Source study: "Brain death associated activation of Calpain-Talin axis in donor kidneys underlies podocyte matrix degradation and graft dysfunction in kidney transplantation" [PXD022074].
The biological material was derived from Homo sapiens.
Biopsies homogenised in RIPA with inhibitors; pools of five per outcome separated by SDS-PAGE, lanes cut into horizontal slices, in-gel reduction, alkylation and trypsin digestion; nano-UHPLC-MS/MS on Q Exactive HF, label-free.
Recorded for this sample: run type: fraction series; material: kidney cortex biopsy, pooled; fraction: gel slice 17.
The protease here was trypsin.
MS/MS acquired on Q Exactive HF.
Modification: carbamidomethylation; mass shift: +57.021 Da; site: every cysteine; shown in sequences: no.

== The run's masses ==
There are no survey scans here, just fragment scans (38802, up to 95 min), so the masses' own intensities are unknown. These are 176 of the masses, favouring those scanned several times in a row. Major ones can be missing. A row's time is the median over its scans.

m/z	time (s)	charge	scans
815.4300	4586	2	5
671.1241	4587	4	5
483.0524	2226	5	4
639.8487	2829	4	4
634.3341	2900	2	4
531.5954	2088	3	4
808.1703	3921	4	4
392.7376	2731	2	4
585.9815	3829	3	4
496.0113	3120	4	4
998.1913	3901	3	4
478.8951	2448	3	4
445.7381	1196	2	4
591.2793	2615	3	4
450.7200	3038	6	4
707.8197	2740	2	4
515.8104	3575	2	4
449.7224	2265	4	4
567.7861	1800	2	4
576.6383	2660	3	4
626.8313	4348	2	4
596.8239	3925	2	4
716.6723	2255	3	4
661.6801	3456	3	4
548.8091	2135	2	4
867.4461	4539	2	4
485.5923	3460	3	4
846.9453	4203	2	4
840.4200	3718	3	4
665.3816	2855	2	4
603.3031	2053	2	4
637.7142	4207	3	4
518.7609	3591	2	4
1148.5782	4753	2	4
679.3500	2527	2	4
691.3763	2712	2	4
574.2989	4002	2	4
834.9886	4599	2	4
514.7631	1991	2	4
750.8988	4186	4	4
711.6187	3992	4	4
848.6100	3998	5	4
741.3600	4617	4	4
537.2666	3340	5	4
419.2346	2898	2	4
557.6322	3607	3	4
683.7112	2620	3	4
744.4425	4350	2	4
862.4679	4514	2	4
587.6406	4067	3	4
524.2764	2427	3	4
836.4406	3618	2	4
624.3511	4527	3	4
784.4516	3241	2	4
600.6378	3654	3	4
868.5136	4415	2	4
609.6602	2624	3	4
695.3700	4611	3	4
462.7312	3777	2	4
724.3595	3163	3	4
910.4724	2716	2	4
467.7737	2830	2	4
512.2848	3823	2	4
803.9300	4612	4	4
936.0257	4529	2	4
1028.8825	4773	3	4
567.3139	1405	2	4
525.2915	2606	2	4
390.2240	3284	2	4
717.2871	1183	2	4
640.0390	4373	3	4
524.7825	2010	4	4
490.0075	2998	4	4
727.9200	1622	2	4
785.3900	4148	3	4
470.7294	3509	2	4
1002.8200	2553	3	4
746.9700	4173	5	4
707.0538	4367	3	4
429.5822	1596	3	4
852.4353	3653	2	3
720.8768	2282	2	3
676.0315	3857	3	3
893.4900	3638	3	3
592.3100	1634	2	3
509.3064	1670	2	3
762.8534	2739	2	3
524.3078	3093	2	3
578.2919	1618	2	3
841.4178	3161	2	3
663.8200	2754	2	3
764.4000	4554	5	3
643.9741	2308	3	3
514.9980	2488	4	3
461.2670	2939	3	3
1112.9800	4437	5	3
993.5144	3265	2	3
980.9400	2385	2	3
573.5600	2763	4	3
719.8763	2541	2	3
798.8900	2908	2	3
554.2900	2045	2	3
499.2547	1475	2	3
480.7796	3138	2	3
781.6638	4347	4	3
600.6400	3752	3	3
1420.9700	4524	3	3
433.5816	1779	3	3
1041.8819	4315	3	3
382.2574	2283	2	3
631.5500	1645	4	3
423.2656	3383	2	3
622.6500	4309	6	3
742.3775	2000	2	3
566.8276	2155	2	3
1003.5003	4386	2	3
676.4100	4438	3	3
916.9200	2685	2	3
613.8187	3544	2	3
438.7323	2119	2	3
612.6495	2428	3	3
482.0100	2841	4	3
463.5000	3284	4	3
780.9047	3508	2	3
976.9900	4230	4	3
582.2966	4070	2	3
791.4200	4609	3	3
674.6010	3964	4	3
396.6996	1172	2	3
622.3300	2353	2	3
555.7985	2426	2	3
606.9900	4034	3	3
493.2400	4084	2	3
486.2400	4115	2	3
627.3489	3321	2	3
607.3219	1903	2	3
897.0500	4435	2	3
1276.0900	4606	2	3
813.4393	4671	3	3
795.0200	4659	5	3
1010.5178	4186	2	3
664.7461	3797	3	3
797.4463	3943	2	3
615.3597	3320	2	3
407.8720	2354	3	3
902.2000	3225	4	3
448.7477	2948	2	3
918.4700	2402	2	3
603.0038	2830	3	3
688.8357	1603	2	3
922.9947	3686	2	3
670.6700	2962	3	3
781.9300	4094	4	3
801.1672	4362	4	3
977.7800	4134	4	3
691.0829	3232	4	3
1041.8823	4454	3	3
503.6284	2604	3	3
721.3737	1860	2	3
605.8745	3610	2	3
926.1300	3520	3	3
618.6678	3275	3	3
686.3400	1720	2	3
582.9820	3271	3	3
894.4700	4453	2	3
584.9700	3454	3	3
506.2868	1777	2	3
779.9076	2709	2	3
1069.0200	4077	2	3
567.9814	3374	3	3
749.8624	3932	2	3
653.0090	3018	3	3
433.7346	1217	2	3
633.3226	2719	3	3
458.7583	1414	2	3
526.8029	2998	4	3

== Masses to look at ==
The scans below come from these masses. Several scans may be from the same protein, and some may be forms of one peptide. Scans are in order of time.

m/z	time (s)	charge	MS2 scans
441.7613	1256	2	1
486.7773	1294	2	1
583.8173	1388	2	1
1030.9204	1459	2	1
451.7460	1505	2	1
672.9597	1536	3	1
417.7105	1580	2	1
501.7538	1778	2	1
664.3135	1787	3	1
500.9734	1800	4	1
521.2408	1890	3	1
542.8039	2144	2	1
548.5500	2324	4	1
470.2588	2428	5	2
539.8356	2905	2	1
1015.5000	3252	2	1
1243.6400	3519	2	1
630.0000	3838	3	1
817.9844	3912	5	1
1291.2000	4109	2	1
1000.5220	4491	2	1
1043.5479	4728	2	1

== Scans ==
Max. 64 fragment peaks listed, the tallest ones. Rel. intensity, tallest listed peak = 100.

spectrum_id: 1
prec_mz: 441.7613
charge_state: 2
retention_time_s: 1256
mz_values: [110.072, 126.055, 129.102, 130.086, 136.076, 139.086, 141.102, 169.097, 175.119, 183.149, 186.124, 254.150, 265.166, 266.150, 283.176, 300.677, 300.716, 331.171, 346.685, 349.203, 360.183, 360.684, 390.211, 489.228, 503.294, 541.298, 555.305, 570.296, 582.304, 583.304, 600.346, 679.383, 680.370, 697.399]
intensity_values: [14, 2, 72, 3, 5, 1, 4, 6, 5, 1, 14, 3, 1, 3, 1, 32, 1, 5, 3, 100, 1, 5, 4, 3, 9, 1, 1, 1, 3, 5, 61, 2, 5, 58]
Ions assigned:
ion	m/z
b2-NH3	169.097
y1	175.119
b2	186.124
b3-H2O	265.166
b3-NH3	266.150
b3	283.176
y5(2+)	300.677
y6(2+)	349.203
y3	390.211
y4	503.294
y5	600.346
y6-H2O	679.383
y6-NH3	680.370
y6	697.399
Interpretation: GKPPLNTR
Probability: 99%
From: Heme oxygenase 1 (HMOX1, P09601)

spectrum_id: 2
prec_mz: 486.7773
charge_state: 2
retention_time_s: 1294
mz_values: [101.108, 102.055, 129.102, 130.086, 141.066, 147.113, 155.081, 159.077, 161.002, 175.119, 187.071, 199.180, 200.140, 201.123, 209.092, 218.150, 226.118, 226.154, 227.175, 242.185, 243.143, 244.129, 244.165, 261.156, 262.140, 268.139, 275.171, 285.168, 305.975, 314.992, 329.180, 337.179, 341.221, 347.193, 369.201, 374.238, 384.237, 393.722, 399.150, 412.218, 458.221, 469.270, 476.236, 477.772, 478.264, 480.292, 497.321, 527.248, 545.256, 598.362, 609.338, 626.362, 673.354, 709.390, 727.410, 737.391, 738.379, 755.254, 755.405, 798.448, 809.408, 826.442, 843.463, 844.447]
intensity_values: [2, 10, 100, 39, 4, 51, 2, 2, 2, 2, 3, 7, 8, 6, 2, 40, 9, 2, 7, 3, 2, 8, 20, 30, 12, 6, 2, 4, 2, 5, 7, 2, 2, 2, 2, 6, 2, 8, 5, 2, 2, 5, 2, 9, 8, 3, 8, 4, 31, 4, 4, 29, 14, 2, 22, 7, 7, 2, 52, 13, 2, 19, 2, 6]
Ions assigned:
ion	m/z
immonium K	101.108
immonium E	102.055
y1-H2O	129.102
y1-NH3	130.086
y1	147.113
y2-H2O	200.140
y2-NH3	201.123
y2	218.150
b2-NH3	268.139
b2	285.168
y3-H2O	329.180
y3	347.193
b6-H2O(2+)	369.201
b3	384.237
y4-H2O	458.221
y4	476.236
p-H2O(2+)	477.772
p-NH3(2+)	478.264
b4-NH3	480.292
b4	497.321
b5-NH3	609.338
b5	626.362
a6	727.410
b6-H2O	737.391
b6-NH3	738.379
b6	755.405
a7	798.448
b7	826.442
Interpretation: QRVIEEAK
Probability: 99%
From: Heme oxygenase 1 (HMOX1, P09601)

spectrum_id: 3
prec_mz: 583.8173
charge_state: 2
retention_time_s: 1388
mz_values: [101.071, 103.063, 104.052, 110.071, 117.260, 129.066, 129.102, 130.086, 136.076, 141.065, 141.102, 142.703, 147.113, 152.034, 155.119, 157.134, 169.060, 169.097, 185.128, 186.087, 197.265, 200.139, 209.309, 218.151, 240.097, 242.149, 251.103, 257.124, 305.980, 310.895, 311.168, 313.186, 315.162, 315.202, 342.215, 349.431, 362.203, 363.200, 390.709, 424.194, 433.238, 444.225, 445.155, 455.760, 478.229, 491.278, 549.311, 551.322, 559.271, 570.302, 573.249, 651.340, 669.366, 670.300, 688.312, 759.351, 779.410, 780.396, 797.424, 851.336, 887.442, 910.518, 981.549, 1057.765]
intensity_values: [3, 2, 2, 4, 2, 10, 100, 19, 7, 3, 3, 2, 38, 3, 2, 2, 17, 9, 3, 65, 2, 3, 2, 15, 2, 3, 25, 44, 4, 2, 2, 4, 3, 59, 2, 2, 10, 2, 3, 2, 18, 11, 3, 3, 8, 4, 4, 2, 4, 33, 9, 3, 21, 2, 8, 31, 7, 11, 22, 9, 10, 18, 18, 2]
Ions assigned:
ion	m/z
immonium Q	101.071
immonium H	110.071
internal AG	129.066
y1-H2O	129.102
y1-NH3	130.086
y1	147.113
internal AL-CO	157.134
b2-NH3	169.060
internal AL	185.128
b2	186.087
y2-H2O	200.139
y2	218.151
b3-NH3	240.097
internal LQ	242.149
b3	257.124
internal QAL	313.186
y4	362.203
y8-NH3(2+)	390.709
y5	433.238
y9(2+)	455.760
y10(2+)	491.278
y6	570.302
y7	669.366
y8-H2O	779.410
y8-NH3	780.396
y8	797.424
y9	910.518
y10	981.549
Interpretation: GQALQVHAGSAK
Probability: 99%
From: Peroxisomal 2,4-dienoyl-CoA reductase [(3E)-enoyl-CoA-producing] (DECR2, Q9NUI1)

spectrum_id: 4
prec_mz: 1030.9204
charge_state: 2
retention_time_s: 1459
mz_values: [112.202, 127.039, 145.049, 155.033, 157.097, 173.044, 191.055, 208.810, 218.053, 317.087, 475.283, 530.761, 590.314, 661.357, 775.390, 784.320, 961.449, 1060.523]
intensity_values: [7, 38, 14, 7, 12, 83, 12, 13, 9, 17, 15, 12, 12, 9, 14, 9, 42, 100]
Ions assigned: no ion series assigned
Interpretation: not identified

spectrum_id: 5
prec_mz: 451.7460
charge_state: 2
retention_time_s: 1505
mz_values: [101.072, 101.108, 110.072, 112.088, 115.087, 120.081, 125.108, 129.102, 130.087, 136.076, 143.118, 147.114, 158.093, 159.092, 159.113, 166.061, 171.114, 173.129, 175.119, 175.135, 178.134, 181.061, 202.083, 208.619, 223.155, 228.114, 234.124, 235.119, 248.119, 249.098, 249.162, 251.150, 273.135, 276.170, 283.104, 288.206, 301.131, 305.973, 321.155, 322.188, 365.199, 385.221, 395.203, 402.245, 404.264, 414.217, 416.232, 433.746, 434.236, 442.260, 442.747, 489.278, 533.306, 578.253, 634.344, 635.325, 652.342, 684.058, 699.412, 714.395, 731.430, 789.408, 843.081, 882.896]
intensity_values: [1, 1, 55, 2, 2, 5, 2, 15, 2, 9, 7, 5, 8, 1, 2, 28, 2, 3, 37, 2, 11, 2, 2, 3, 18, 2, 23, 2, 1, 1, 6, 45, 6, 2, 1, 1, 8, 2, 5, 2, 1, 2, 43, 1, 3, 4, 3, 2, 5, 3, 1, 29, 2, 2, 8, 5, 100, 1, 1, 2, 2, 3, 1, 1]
Ions assigned:
ion	m/z
immonium H	110.072
immonium R-NH3	112.088
immonium Y	136.076
y1-NH3	158.093
y1	175.119
internal SN	202.083
a2	223.155
b2	251.150
internal HY-CO	273.135
y2	288.206
internal HY	301.131
y3-NH3	385.221
y6(2+)	395.203
y3	402.245
b3	414.217
y4	489.278
y5	652.342
y6	789.408
Interpretation: LHYSNIR
Probability: 99%
From: Glutathione S-transferase A2 (GSTA2, P09210)

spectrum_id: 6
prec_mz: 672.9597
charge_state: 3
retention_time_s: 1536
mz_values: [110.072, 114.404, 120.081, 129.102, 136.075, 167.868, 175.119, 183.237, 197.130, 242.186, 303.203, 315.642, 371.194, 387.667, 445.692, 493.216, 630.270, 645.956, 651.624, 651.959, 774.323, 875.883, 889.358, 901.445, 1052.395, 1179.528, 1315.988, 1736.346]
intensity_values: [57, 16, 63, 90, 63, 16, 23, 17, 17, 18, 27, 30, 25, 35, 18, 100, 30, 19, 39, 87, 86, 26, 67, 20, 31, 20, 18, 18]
Ions assigned:
ion	m/z
immonium H	110.072
immonium F	120.081
immonium Y	136.075
y1	175.119
y5(2+)	315.642
y7(2+)	387.667
y4	493.216
y5	630.270
p-CH4SO(3+)	651.624
p-CH4SO(3+) isotope	651.959
y7	774.323
y8	889.358
b8-CH4SO	901.445
Interpretation: TTM[Oxidation]RPQSFYDGSHSCAR
Probability: 90%
From: S-methyl-5'-thioadenosine phosphorylase (MTAP, Q13126)

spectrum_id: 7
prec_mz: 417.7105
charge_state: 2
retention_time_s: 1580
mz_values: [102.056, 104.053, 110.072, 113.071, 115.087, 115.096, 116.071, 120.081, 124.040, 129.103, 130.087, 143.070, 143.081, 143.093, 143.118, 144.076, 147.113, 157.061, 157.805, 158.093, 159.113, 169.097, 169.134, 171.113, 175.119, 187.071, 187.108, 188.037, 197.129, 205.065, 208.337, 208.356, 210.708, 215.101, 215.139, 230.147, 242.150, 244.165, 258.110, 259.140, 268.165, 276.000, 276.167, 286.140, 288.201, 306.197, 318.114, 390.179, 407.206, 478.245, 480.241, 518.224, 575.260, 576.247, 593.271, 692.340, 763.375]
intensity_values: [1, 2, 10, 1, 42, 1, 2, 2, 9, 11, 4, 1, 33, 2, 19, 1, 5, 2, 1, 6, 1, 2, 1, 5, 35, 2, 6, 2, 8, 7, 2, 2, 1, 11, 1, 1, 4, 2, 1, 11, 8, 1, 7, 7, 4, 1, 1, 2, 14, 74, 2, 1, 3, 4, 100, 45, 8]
Ions assigned:
ion	m/z
immonium M	104.053
a2	115.087
b2	143.081
internal AV-CO	143.118
y1-NH3	158.093
internal AV	171.113
y1	175.119
internal DA	187.071
internal VD-CO	187.108
internal VD	215.101
b3	242.150
y2-NH3	259.140
y2	276.167
internal AVD	286.140
internal DAM	318.114
y3-NH3	390.179
y3	407.206
y4	478.245
y5-H2O	575.260
y5-NH3	576.247
y5	593.271
y6	692.340
y7	763.375
Interpretation: AAVDAMTR
Probability: 99%
From: Peroxisomal 2,4-dienoyl-CoA reductase [(3E)-enoyl-CoA-producing] (DECR2, Q9NUI1)

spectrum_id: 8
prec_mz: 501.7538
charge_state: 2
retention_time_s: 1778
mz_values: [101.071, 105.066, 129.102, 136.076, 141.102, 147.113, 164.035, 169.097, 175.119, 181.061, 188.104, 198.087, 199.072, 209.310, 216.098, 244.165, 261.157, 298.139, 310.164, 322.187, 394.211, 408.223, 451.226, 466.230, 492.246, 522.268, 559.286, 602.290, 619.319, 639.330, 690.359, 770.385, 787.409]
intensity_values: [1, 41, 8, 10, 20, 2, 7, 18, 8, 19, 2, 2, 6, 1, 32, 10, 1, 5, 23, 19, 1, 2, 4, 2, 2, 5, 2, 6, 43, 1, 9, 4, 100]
Ions assigned:
ion	m/z
immonium Q	101.071
internal PA-CO	141.102
internal PA	169.097
y1	175.119
a2	188.104
b2-H2O	198.087
b2-NH3	199.072
b2	216.098
internal PAE	298.139
y5(2+)	310.164
y2	322.187
y7(2+)	394.211
y3	451.226
internal PAPAE	466.230
y4	522.268
y5-NH3	602.290
y5	619.319
y6	690.359
y7-NH3	770.385
y7	787.409
Interpretation: SQPAPAEFR
Probability: 99%
From: 3-mercaptopyruvate sulfurtransferase (MPST, P25325)

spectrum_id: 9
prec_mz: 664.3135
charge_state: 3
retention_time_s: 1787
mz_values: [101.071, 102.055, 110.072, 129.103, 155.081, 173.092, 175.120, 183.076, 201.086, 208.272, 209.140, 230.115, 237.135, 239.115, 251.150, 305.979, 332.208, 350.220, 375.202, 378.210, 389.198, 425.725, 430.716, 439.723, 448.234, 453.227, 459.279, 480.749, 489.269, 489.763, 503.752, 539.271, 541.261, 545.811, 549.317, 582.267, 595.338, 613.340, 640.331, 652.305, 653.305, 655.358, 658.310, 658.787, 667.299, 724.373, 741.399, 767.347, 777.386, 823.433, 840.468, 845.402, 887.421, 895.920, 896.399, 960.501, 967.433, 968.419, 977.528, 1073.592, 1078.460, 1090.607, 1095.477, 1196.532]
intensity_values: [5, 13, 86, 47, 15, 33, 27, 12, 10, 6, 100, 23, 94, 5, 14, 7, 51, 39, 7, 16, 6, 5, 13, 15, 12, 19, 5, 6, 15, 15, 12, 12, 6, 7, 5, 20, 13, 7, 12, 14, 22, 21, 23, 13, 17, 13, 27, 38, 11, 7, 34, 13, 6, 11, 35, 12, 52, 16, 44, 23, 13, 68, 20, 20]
Ions assigned:
ion	m/z
immonium Q	101.071
a1	102.055
immonium H	110.072
a2	173.092
y1	175.120
b2-H2O	183.076
b2	201.086
internal VH-CO	209.140
internal TQ	230.115
internal VH	237.135
internal HT	239.115
b7-H2O(2+)	389.198
b8-H2O(2+)	439.723
y3	453.227
b9-H2O(2+)	503.752
b10-H2O(2+)	539.271
b5-H2O	541.261
y4	582.267
b6-H2O	640.331
y5	653.305
p-H2O(3+)	658.310
y11-NH3(2+)	658.787
y11(2+)	667.299
y6	767.347
b7-H2O	777.386
y14(2+)	845.402
y15-NH3(2+)	887.421
y15(2+)	895.920
y7	896.399
y8	967.433
y9-NH3	1078.460
y9	1095.477
y10	1196.532
Interpretation: EATKEVHTQAENAEFMR
Probability: 99%
From: Heme oxygenase 1 (HMOX1, P09601)

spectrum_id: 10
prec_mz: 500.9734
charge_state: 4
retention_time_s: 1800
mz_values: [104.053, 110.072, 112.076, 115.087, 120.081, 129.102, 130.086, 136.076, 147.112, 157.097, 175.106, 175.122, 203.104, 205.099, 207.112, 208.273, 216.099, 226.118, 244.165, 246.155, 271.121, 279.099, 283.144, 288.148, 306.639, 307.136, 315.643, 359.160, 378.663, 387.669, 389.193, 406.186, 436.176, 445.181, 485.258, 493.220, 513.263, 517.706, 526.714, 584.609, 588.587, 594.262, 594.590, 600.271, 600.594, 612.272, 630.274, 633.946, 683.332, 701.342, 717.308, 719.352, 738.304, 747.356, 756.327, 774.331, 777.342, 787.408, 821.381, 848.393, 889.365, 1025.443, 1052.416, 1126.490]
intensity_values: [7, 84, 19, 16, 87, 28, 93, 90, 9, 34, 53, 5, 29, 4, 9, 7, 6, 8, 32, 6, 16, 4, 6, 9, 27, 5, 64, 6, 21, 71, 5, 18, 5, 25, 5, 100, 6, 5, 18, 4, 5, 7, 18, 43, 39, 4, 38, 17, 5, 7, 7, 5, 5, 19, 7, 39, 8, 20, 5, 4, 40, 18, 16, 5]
Against scan 6, this peptide measures about 15.99 Da lighter. The peaks in common include scan 6's y1, y4, y5, y5(2+), y7, y7(2+) and y8.
Ions assigned:
ion	m/z
immonium M	104.053
immonium H	110.072
immonium F	120.081
immonium Y	136.076
a2	175.106
y1	175.122
b2	203.104
internal QS	216.099
internal PQ	226.118
y2	246.155
internal YD	279.099
internal MR	288.148
y5-H2O(2+)	306.639
y5(2+)	315.643
y6(2+)	359.160
y7-H2O(2+)	378.663
y7(2+)	387.669
y3	406.186
y8-H2O(2+)	436.176
y8(2+)	445.181
y4	493.220
internal MRPQ	513.263
y9-H2O(2+)	517.706
y9(2+)	526.714
y15(3+)	600.271
y5-H2O	612.272
y5	630.274
y16(3+)	633.946
y6	717.308
y13(2+)	756.327
y7	774.331
y8	889.365
y9	1052.416
Interpretation: TTMRPQSFYDGSHSCAR
Probability: 99%
From: S-methyl-5'-thioadenosine phosphorylase (MTAP, Q13126)

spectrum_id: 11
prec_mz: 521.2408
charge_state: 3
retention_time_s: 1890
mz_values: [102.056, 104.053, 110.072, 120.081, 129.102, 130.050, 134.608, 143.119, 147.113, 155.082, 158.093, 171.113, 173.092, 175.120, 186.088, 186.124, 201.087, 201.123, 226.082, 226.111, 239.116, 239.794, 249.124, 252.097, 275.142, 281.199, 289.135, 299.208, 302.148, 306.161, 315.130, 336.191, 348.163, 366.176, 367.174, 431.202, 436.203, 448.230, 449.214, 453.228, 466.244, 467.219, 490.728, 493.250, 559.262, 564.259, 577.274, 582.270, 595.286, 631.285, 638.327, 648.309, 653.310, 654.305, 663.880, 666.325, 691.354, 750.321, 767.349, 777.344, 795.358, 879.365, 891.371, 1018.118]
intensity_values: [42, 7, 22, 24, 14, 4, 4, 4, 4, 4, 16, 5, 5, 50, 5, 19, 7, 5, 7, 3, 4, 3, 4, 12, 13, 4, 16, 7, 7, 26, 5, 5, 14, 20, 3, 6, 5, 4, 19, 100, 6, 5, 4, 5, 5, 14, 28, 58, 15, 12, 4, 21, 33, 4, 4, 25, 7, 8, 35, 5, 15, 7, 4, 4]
Against scan 9, the neutral mass is about 429.22 Da lighter. Recurring here: that scan's y1, y3, y4, y5 and y6.
Ions assigned:
ion	m/z
a1	102.056
immonium M	104.053
immonium H	110.072
immonium F	120.081
y1-NH3	158.093
internal AE-CO	173.092
y1	175.120
internal NA	186.088
internal AE	201.087
a2	201.123
internal HT	239.116
y2-NH3	289.135
y2	306.161
internal AEN	315.130
b3-H2O	348.163
b3	366.176
internal HTQ	367.174
y3-NH3	436.203
b4-H2O	449.214
y3	453.228
internal VHTQ	466.244
b4	467.219
b9(2+)	490.728
y4-H2O	564.259
b5-H2O	577.274
y4	582.270
b5	595.286
a6	638.327
b6-H2O	648.309
y5	653.310
b6	666.325
y6-NH3	750.321
y6	767.349
b7-H2O	777.344
b7	795.358
y7-NH3	879.365
Interpretation: EVHTQAENAEFMR
Probability: 99%
From: Heme oxygenase 1 (HMOX1, P09601)

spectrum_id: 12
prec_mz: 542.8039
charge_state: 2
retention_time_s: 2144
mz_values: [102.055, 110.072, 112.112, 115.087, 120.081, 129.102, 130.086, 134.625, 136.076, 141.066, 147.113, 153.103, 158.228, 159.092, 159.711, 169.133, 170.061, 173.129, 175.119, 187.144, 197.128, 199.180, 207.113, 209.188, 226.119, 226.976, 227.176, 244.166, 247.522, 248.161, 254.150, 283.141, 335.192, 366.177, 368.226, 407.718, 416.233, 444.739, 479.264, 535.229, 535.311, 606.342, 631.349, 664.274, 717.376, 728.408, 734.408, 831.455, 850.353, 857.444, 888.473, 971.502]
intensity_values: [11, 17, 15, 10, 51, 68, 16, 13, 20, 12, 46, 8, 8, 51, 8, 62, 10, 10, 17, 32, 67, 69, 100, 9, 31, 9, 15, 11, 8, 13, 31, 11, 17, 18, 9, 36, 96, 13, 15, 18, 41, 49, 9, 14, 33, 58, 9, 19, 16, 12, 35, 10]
Ions assigned:
ion	m/z
a1	112.112
y1-H2O	129.102
y1-NH3	130.086
y1	147.113
a2	169.133
b2	197.128
internal PQ	226.119
y2	248.161
b3	254.150
internal GPQ	283.141
y3	335.192
y8-NH3(2+)	407.718
y8(2+)	416.233
y9(2+)	444.739
b5	479.264
y5	535.311
y6	606.342
y7-NH3	717.376
y7	734.408
y8	831.455
y9	888.473
Interpretation: [Delta:H(2)C(2)]-LGGPQASLSTK
Probability: 85%
From: Peroxisomal 2,4-dienoyl-CoA reductase [(3E)-enoyl-CoA-producing] (DECR2, Q9NUI1)

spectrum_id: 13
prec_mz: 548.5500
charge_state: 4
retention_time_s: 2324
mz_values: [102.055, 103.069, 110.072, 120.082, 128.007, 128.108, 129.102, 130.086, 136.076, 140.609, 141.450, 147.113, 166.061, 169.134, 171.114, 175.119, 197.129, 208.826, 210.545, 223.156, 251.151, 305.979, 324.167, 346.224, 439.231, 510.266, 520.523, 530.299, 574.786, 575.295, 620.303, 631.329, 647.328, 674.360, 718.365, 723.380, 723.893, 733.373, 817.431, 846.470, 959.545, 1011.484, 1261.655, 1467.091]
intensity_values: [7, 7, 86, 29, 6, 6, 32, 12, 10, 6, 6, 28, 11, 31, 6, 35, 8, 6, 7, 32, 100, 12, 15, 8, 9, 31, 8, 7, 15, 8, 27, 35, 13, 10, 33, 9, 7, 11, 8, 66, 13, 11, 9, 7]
Ions assigned:
ion	m/z
immonium E	102.055
immonium H	110.072
immonium Y	136.076
internal VA	171.114
y1	175.119
a2	223.156
b2	251.151
y5(2+)	324.167
y3	439.231
y4	510.266
b10(2+)	574.786
b11(2+)	631.329
y5	647.328
y6	718.365
y7	817.431
b11	1261.655
Interpretation: LHEVGRTEPELLVAHAYTR
Probability: 90%
From: Heme oxygenase 1 (HMOX1, P09601)

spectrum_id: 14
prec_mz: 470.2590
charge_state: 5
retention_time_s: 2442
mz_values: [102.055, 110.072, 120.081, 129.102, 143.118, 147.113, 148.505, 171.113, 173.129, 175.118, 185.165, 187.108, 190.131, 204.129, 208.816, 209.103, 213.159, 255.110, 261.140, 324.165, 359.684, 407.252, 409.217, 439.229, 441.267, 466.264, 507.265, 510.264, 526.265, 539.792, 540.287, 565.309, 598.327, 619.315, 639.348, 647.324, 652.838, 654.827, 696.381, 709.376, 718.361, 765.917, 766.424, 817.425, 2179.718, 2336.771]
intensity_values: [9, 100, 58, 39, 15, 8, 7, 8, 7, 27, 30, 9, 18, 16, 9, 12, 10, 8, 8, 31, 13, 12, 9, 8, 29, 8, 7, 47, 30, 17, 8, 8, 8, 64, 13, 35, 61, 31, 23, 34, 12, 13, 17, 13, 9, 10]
Compared with scan 13, this peptide measures about 156.09 Da heavier. Recurring here: scan 13's y1, y3, y4, y5, y5(2+), y6 and y7. Shifted by that mass, divided by the ion's charge: that scan's b10(2+) to 652.838 (b11(2+) here), b11(2+) to 709.376 (b12(2+) here).
Ions assigned:
ion	m/z
immonium E	102.055
immonium H	110.072
internal VA-CO	143.118
internal VA	171.113
y1	175.118
internal LV-CO	185.165
b3(2+)	204.129
internal AH	209.103
internal LV	213.159
y5(2+)	324.165
y6(2+)	359.684
b3	407.252
y7(2+)	409.217
y3	439.229
b8-H2O(2+)	466.264
y4	510.264
b9(2+)	539.792
y5	647.324
b11(2+)	652.838
b12(2+)	709.376
y6	718.361
b13(2+)	765.917
b13(2+) isotope	766.424
y7	817.425
Interpretation: RLHEVGRTEPELLVAHAYTR
Probability: 99%
From: Heme oxygenase 1 (HMOX1, P09601)

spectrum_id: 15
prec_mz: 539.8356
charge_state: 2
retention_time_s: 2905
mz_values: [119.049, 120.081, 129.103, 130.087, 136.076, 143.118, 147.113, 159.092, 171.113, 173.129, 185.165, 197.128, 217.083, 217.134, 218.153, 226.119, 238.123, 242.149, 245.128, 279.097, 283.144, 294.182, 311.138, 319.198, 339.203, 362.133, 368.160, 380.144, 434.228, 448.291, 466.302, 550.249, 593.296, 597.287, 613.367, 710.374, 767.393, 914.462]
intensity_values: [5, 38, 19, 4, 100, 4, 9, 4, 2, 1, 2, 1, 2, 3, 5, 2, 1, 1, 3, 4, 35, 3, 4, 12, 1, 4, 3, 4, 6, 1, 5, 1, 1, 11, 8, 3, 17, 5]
Ions assigned:
ion	m/z
y1-H2O	129.103
y1-NH3	130.087
y1	147.113
a2	197.128
b4-H2O	448.291
b4	466.302
y5	613.367
Interpretation: [Gln->pyro-Glu]-QLKLPQIQK
Probability: 90%
From: Charged multivesicular body protein 2a (CHMP2A, O43633)

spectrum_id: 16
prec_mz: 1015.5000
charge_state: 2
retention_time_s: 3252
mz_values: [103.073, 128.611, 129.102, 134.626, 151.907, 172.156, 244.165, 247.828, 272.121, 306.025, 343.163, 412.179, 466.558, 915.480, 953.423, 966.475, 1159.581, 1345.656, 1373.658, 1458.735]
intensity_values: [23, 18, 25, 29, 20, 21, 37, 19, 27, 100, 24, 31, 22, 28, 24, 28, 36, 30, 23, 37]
Ions assigned:
ion	m/z
y1-H2O	129.102
b3	272.121
b4	343.163
y18(2+)	915.480
y10	1159.581
y12	1345.656
y13	1458.735
Interpretation: AEAAASALADADADLEERLK
Probability: 90%
From: Charged multivesicular body protein 2a (CHMP2A, O43633)

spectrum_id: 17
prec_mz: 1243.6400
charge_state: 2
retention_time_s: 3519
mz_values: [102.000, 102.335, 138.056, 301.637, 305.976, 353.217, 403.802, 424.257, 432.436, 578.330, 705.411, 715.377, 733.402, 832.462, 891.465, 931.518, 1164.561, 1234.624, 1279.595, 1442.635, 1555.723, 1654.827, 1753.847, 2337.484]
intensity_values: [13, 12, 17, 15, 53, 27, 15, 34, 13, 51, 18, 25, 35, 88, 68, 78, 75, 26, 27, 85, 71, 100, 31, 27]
Ions assigned:
ion	m/z
b4	353.217
b5	424.257
b7-H2O	578.330
b8-H2O	715.377
b8	733.402
b9	832.462
y8	891.465
b10	931.518
y11	1164.561
p-H2O(2+)	1234.624
y12	1279.595
y13	1442.635
y14	1555.723
y15	1654.827
y16	1753.847
Interpretation: [Delta:H(2)C(2)]-LGVGAATHVVIYDASDQGLYSAPR
Probability: 40%
From: 3-mercaptopyruvate sulfurtransferase (MPST, P25325), if the peptide is right

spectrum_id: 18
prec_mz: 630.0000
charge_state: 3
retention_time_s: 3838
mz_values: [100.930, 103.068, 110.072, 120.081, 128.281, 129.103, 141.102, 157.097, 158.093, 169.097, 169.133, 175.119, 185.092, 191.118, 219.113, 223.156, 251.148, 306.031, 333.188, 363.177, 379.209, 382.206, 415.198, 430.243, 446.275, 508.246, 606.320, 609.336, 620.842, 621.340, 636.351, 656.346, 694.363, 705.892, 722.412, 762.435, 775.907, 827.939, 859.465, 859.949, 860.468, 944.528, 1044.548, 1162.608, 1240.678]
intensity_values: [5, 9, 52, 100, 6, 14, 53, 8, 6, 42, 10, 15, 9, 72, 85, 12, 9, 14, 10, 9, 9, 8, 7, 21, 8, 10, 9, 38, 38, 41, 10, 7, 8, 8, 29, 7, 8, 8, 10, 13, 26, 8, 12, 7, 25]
Ions assigned:
ion	m/z
immonium F	120.081
a2	141.102
y1-NH3	158.093
b2	169.097
y1	175.119
y3	379.209
internal PAVM[Oxidation]	415.198
y4	508.246
y5	636.351
y14(2+)	775.907
y16(2+)	859.949
y10	1162.608
Interpretation: APPAVM[Oxidation]AAVDQALKEFGR selected as M+1
Probability: 85%
From: Peroxisomal 2,4-dienoyl-CoA reductase [(3E)-enoyl-CoA-producing] (DECR2, Q9NUI1)

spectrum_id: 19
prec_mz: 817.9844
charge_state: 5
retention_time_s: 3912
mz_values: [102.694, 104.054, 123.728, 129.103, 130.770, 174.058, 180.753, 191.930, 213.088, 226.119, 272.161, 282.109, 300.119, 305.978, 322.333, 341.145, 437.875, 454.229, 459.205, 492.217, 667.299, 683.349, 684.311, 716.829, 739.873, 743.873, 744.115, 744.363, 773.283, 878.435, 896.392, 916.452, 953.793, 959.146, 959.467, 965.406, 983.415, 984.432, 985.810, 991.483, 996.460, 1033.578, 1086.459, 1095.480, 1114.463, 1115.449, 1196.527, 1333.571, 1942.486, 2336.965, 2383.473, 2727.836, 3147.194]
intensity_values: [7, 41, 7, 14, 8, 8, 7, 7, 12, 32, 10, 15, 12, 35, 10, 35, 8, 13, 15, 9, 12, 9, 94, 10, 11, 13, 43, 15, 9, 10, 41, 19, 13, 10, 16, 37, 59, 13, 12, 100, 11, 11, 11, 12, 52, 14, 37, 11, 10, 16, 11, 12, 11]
Relative to scan 9, this peptide measures about 2094.97 Da heavier. Shared peaks include that scan's y9, y10 and y11(2+).
Ions assigned:
ion	m/z
immonium M	104.054
b1	174.058
internal PD	213.088
internal PQ	226.119
internal PDS-H2O	282.109
internal PDS	300.119
internal QPD	341.145
internal PQDL	454.229
b3	459.205
b8(2+)	492.217
y11(2+)	667.299
b5	684.311
y12(2+)	716.829
b7	896.392
y24(3+)	916.452
y25(3+)	959.146
b8-H2O	965.406
b8	983.415
b17(2+)	984.432
y26(3+)	991.483
y9	1095.480
b9	1114.463
y10	1196.527
y11	1333.571
Interpretation: [Acetyl]-MERPQPDSMPQDLSEALKEATKEVHTQAENAEFMR
Probability: 90%
From: Heme oxygenase 1 (HMOX1, P09601)

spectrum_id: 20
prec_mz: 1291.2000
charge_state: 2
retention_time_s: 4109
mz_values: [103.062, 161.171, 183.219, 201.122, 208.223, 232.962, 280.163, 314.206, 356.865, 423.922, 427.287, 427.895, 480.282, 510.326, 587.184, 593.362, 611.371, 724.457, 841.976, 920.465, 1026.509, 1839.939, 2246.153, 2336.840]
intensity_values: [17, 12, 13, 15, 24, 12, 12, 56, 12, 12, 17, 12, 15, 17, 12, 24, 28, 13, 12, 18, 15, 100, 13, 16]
Ions assigned:
ion	m/z
b2	201.122
b3	314.206
b4	427.287
b5-H2O	510.326
b6-H2O	611.371
b7-H2O	724.457
y16(2+)	920.465
y16	1839.939
Interpretation: SLLLTTIPQIGSTEWSETLHNLK
Probability: 60%
From: S-methyl-5'-thioadenosine phosphorylase (MTAP, Q13126), if the peptide is right

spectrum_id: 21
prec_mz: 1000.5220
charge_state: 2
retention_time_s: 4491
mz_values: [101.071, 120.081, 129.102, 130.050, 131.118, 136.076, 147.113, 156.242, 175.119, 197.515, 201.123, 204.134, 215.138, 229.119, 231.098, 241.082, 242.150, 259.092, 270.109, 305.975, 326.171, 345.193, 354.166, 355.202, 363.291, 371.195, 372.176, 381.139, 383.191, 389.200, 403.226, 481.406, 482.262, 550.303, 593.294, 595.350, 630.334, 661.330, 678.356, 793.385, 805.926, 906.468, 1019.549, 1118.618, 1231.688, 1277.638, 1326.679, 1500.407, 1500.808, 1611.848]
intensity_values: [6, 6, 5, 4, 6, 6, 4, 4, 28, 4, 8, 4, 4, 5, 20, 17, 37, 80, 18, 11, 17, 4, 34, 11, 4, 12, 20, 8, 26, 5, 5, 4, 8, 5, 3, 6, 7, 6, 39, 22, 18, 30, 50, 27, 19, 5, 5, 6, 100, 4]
Ions assigned:
ion	m/z
immonium Q	101.071
immonium F	120.081
y1	175.119
internal DI-CO	201.123
internal DI	229.119
a2	231.098
b2-H2O	241.082
internal IQ	242.150
b2	259.092
internal PGD	270.109
b3-H2O	354.166
internal EIQ	371.195
b3	372.176
internal PGDI	383.191
y3	403.226
internal PGDIV	482.262
y4	550.303
y5-NH3	661.330
y5	678.356
y6	793.385
y14-H2O(2+)	805.926
y7	906.468
y8	1019.549
y9	1118.618
y13	1500.808
y14-NH3	1611.848
Interpretation: EEIQPGDIVIIDQFIDR
Probability: 99%
From: S-methyl-5'-thioadenosine phosphorylase (MTAP, Q13126)

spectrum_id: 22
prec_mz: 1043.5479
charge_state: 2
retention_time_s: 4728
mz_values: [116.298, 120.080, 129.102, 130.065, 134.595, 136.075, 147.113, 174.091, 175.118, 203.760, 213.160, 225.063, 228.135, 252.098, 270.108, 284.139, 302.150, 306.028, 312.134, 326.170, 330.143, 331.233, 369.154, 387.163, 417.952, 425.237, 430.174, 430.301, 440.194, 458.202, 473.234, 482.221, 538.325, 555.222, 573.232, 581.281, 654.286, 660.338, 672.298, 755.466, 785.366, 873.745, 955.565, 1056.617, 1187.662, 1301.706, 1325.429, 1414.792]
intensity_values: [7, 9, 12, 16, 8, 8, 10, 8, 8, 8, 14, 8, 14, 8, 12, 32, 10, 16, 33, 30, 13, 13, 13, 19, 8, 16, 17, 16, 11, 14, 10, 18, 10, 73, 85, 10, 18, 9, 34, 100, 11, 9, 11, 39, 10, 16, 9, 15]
Ions assigned:
ion	m/z
y1-H2O	129.102
y1	147.113
internal VI	213.160
internal IN	228.135
a2	302.150
b2-H2O	312.134
internal VPE	326.170
b2	330.143
y3	331.233
b3-H2O	369.154
b3	387.163
internal VPEV	425.237
y4	430.301
b4-H2O	440.194
b4	458.202
internal PEVVL	538.325
b5-H2O	555.222
b5	573.232
b6-H2O	654.286
b6	672.298
y7	755.466
y9	955.565
y10	1056.617
y11	1187.662
y12	1301.706
y13	1414.792
Interpretation: [Acetyl]-TWGADVINMTTVPEVVLAK
Probability: 85%
From: S-methyl-5'-thioadenosine phosphorylase (MTAP, Q13126)

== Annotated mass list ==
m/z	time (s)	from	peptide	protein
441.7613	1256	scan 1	GKPPLNTR	HMOX1
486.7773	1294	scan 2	QRVIEEAK	HMOX1
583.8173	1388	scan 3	GQALQVHAGSAK	DECR2
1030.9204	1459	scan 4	unassigned	-
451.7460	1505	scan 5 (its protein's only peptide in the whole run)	LHYSNIR	GSTA2 (rests on one peptide)
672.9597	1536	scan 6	TTM[Oxidation]RPQSFYDGSHSCAR	MTAP
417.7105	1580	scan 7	AAVDAMTR	DECR2
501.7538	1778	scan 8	SQPAPAEFR	MPST
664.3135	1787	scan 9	EATKEVHTQAENAEFMR	HMOX1
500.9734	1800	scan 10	TTMRPQSFYDGSHSCAR	MTAP
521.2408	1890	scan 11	EVHTQAENAEFMR	HMOX1
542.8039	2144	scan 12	[Delta:H(2)C(2)]-LGGPQASLSTK	DECR2
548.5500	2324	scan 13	LHEVGRTEPELLVAHAYTR	HMOX1
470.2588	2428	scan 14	RLHEVGRTEPELLVAHAYTR	HMOX1
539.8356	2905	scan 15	[Gln->pyro-Glu]-QLKLPQIQK	CHMP2A
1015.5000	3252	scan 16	AEAAASALADADADLEERLK	CHMP2A
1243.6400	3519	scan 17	[Delta:H(2)C(2)]-LGVGAATHVVIYDASDQGLYSAPR (only a guess)	MPST, if the peptide is right
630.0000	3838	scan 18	APPAVM[Oxidation]AAVDQALKEFGR selected as M+1	DECR2
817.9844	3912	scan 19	[Acetyl]-MERPQPDSMPQDLSEALKEATKEVHTQAENAEFMR	HMOX1
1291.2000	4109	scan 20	SLLLTTIPQIGSTEWSETLHNLK (uncertain)	MTAP, if the peptide is right
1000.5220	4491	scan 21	EEIQPGDIVIIDQFIDR	MTAP
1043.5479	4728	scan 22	[Acetyl]-TWGADVINMTTVPEVVLAK	MTAP

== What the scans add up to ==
- Scans 1, 2, 9, 11, 13, 14 and 19: 7 peptides of Heme oxygenase 1 (HMOX1, P09601). These scans cover residues 1-35, 117-136, 197-204 and 255-262 of its 288 residues.
- Scans 3, 7, 12 and 18: 4 peptides of Peroxisomal 2,4-dienoyl-CoA reductase [(3E)-enoyl-CoA-producing] (DECR2, Q9NUI1). These scans cover residues 89-106, 171-190 and 220-230 of its 292 residues.
- Scans 6, 10, 21 and 22: 3 peptides of S-methyl-5'-thioadenosine phosphorylase (MTAP, Q13126). These scans cover residues 100-133 and 188-206 of its 283 residues. Scan 20 may belong here too.
- Scans 15 and 16: 2 peptides of Charged multivesicular body protein 2a (CHMP2A, O43633). These scans cover residues 116-124 and 198-217 of its 222 residues.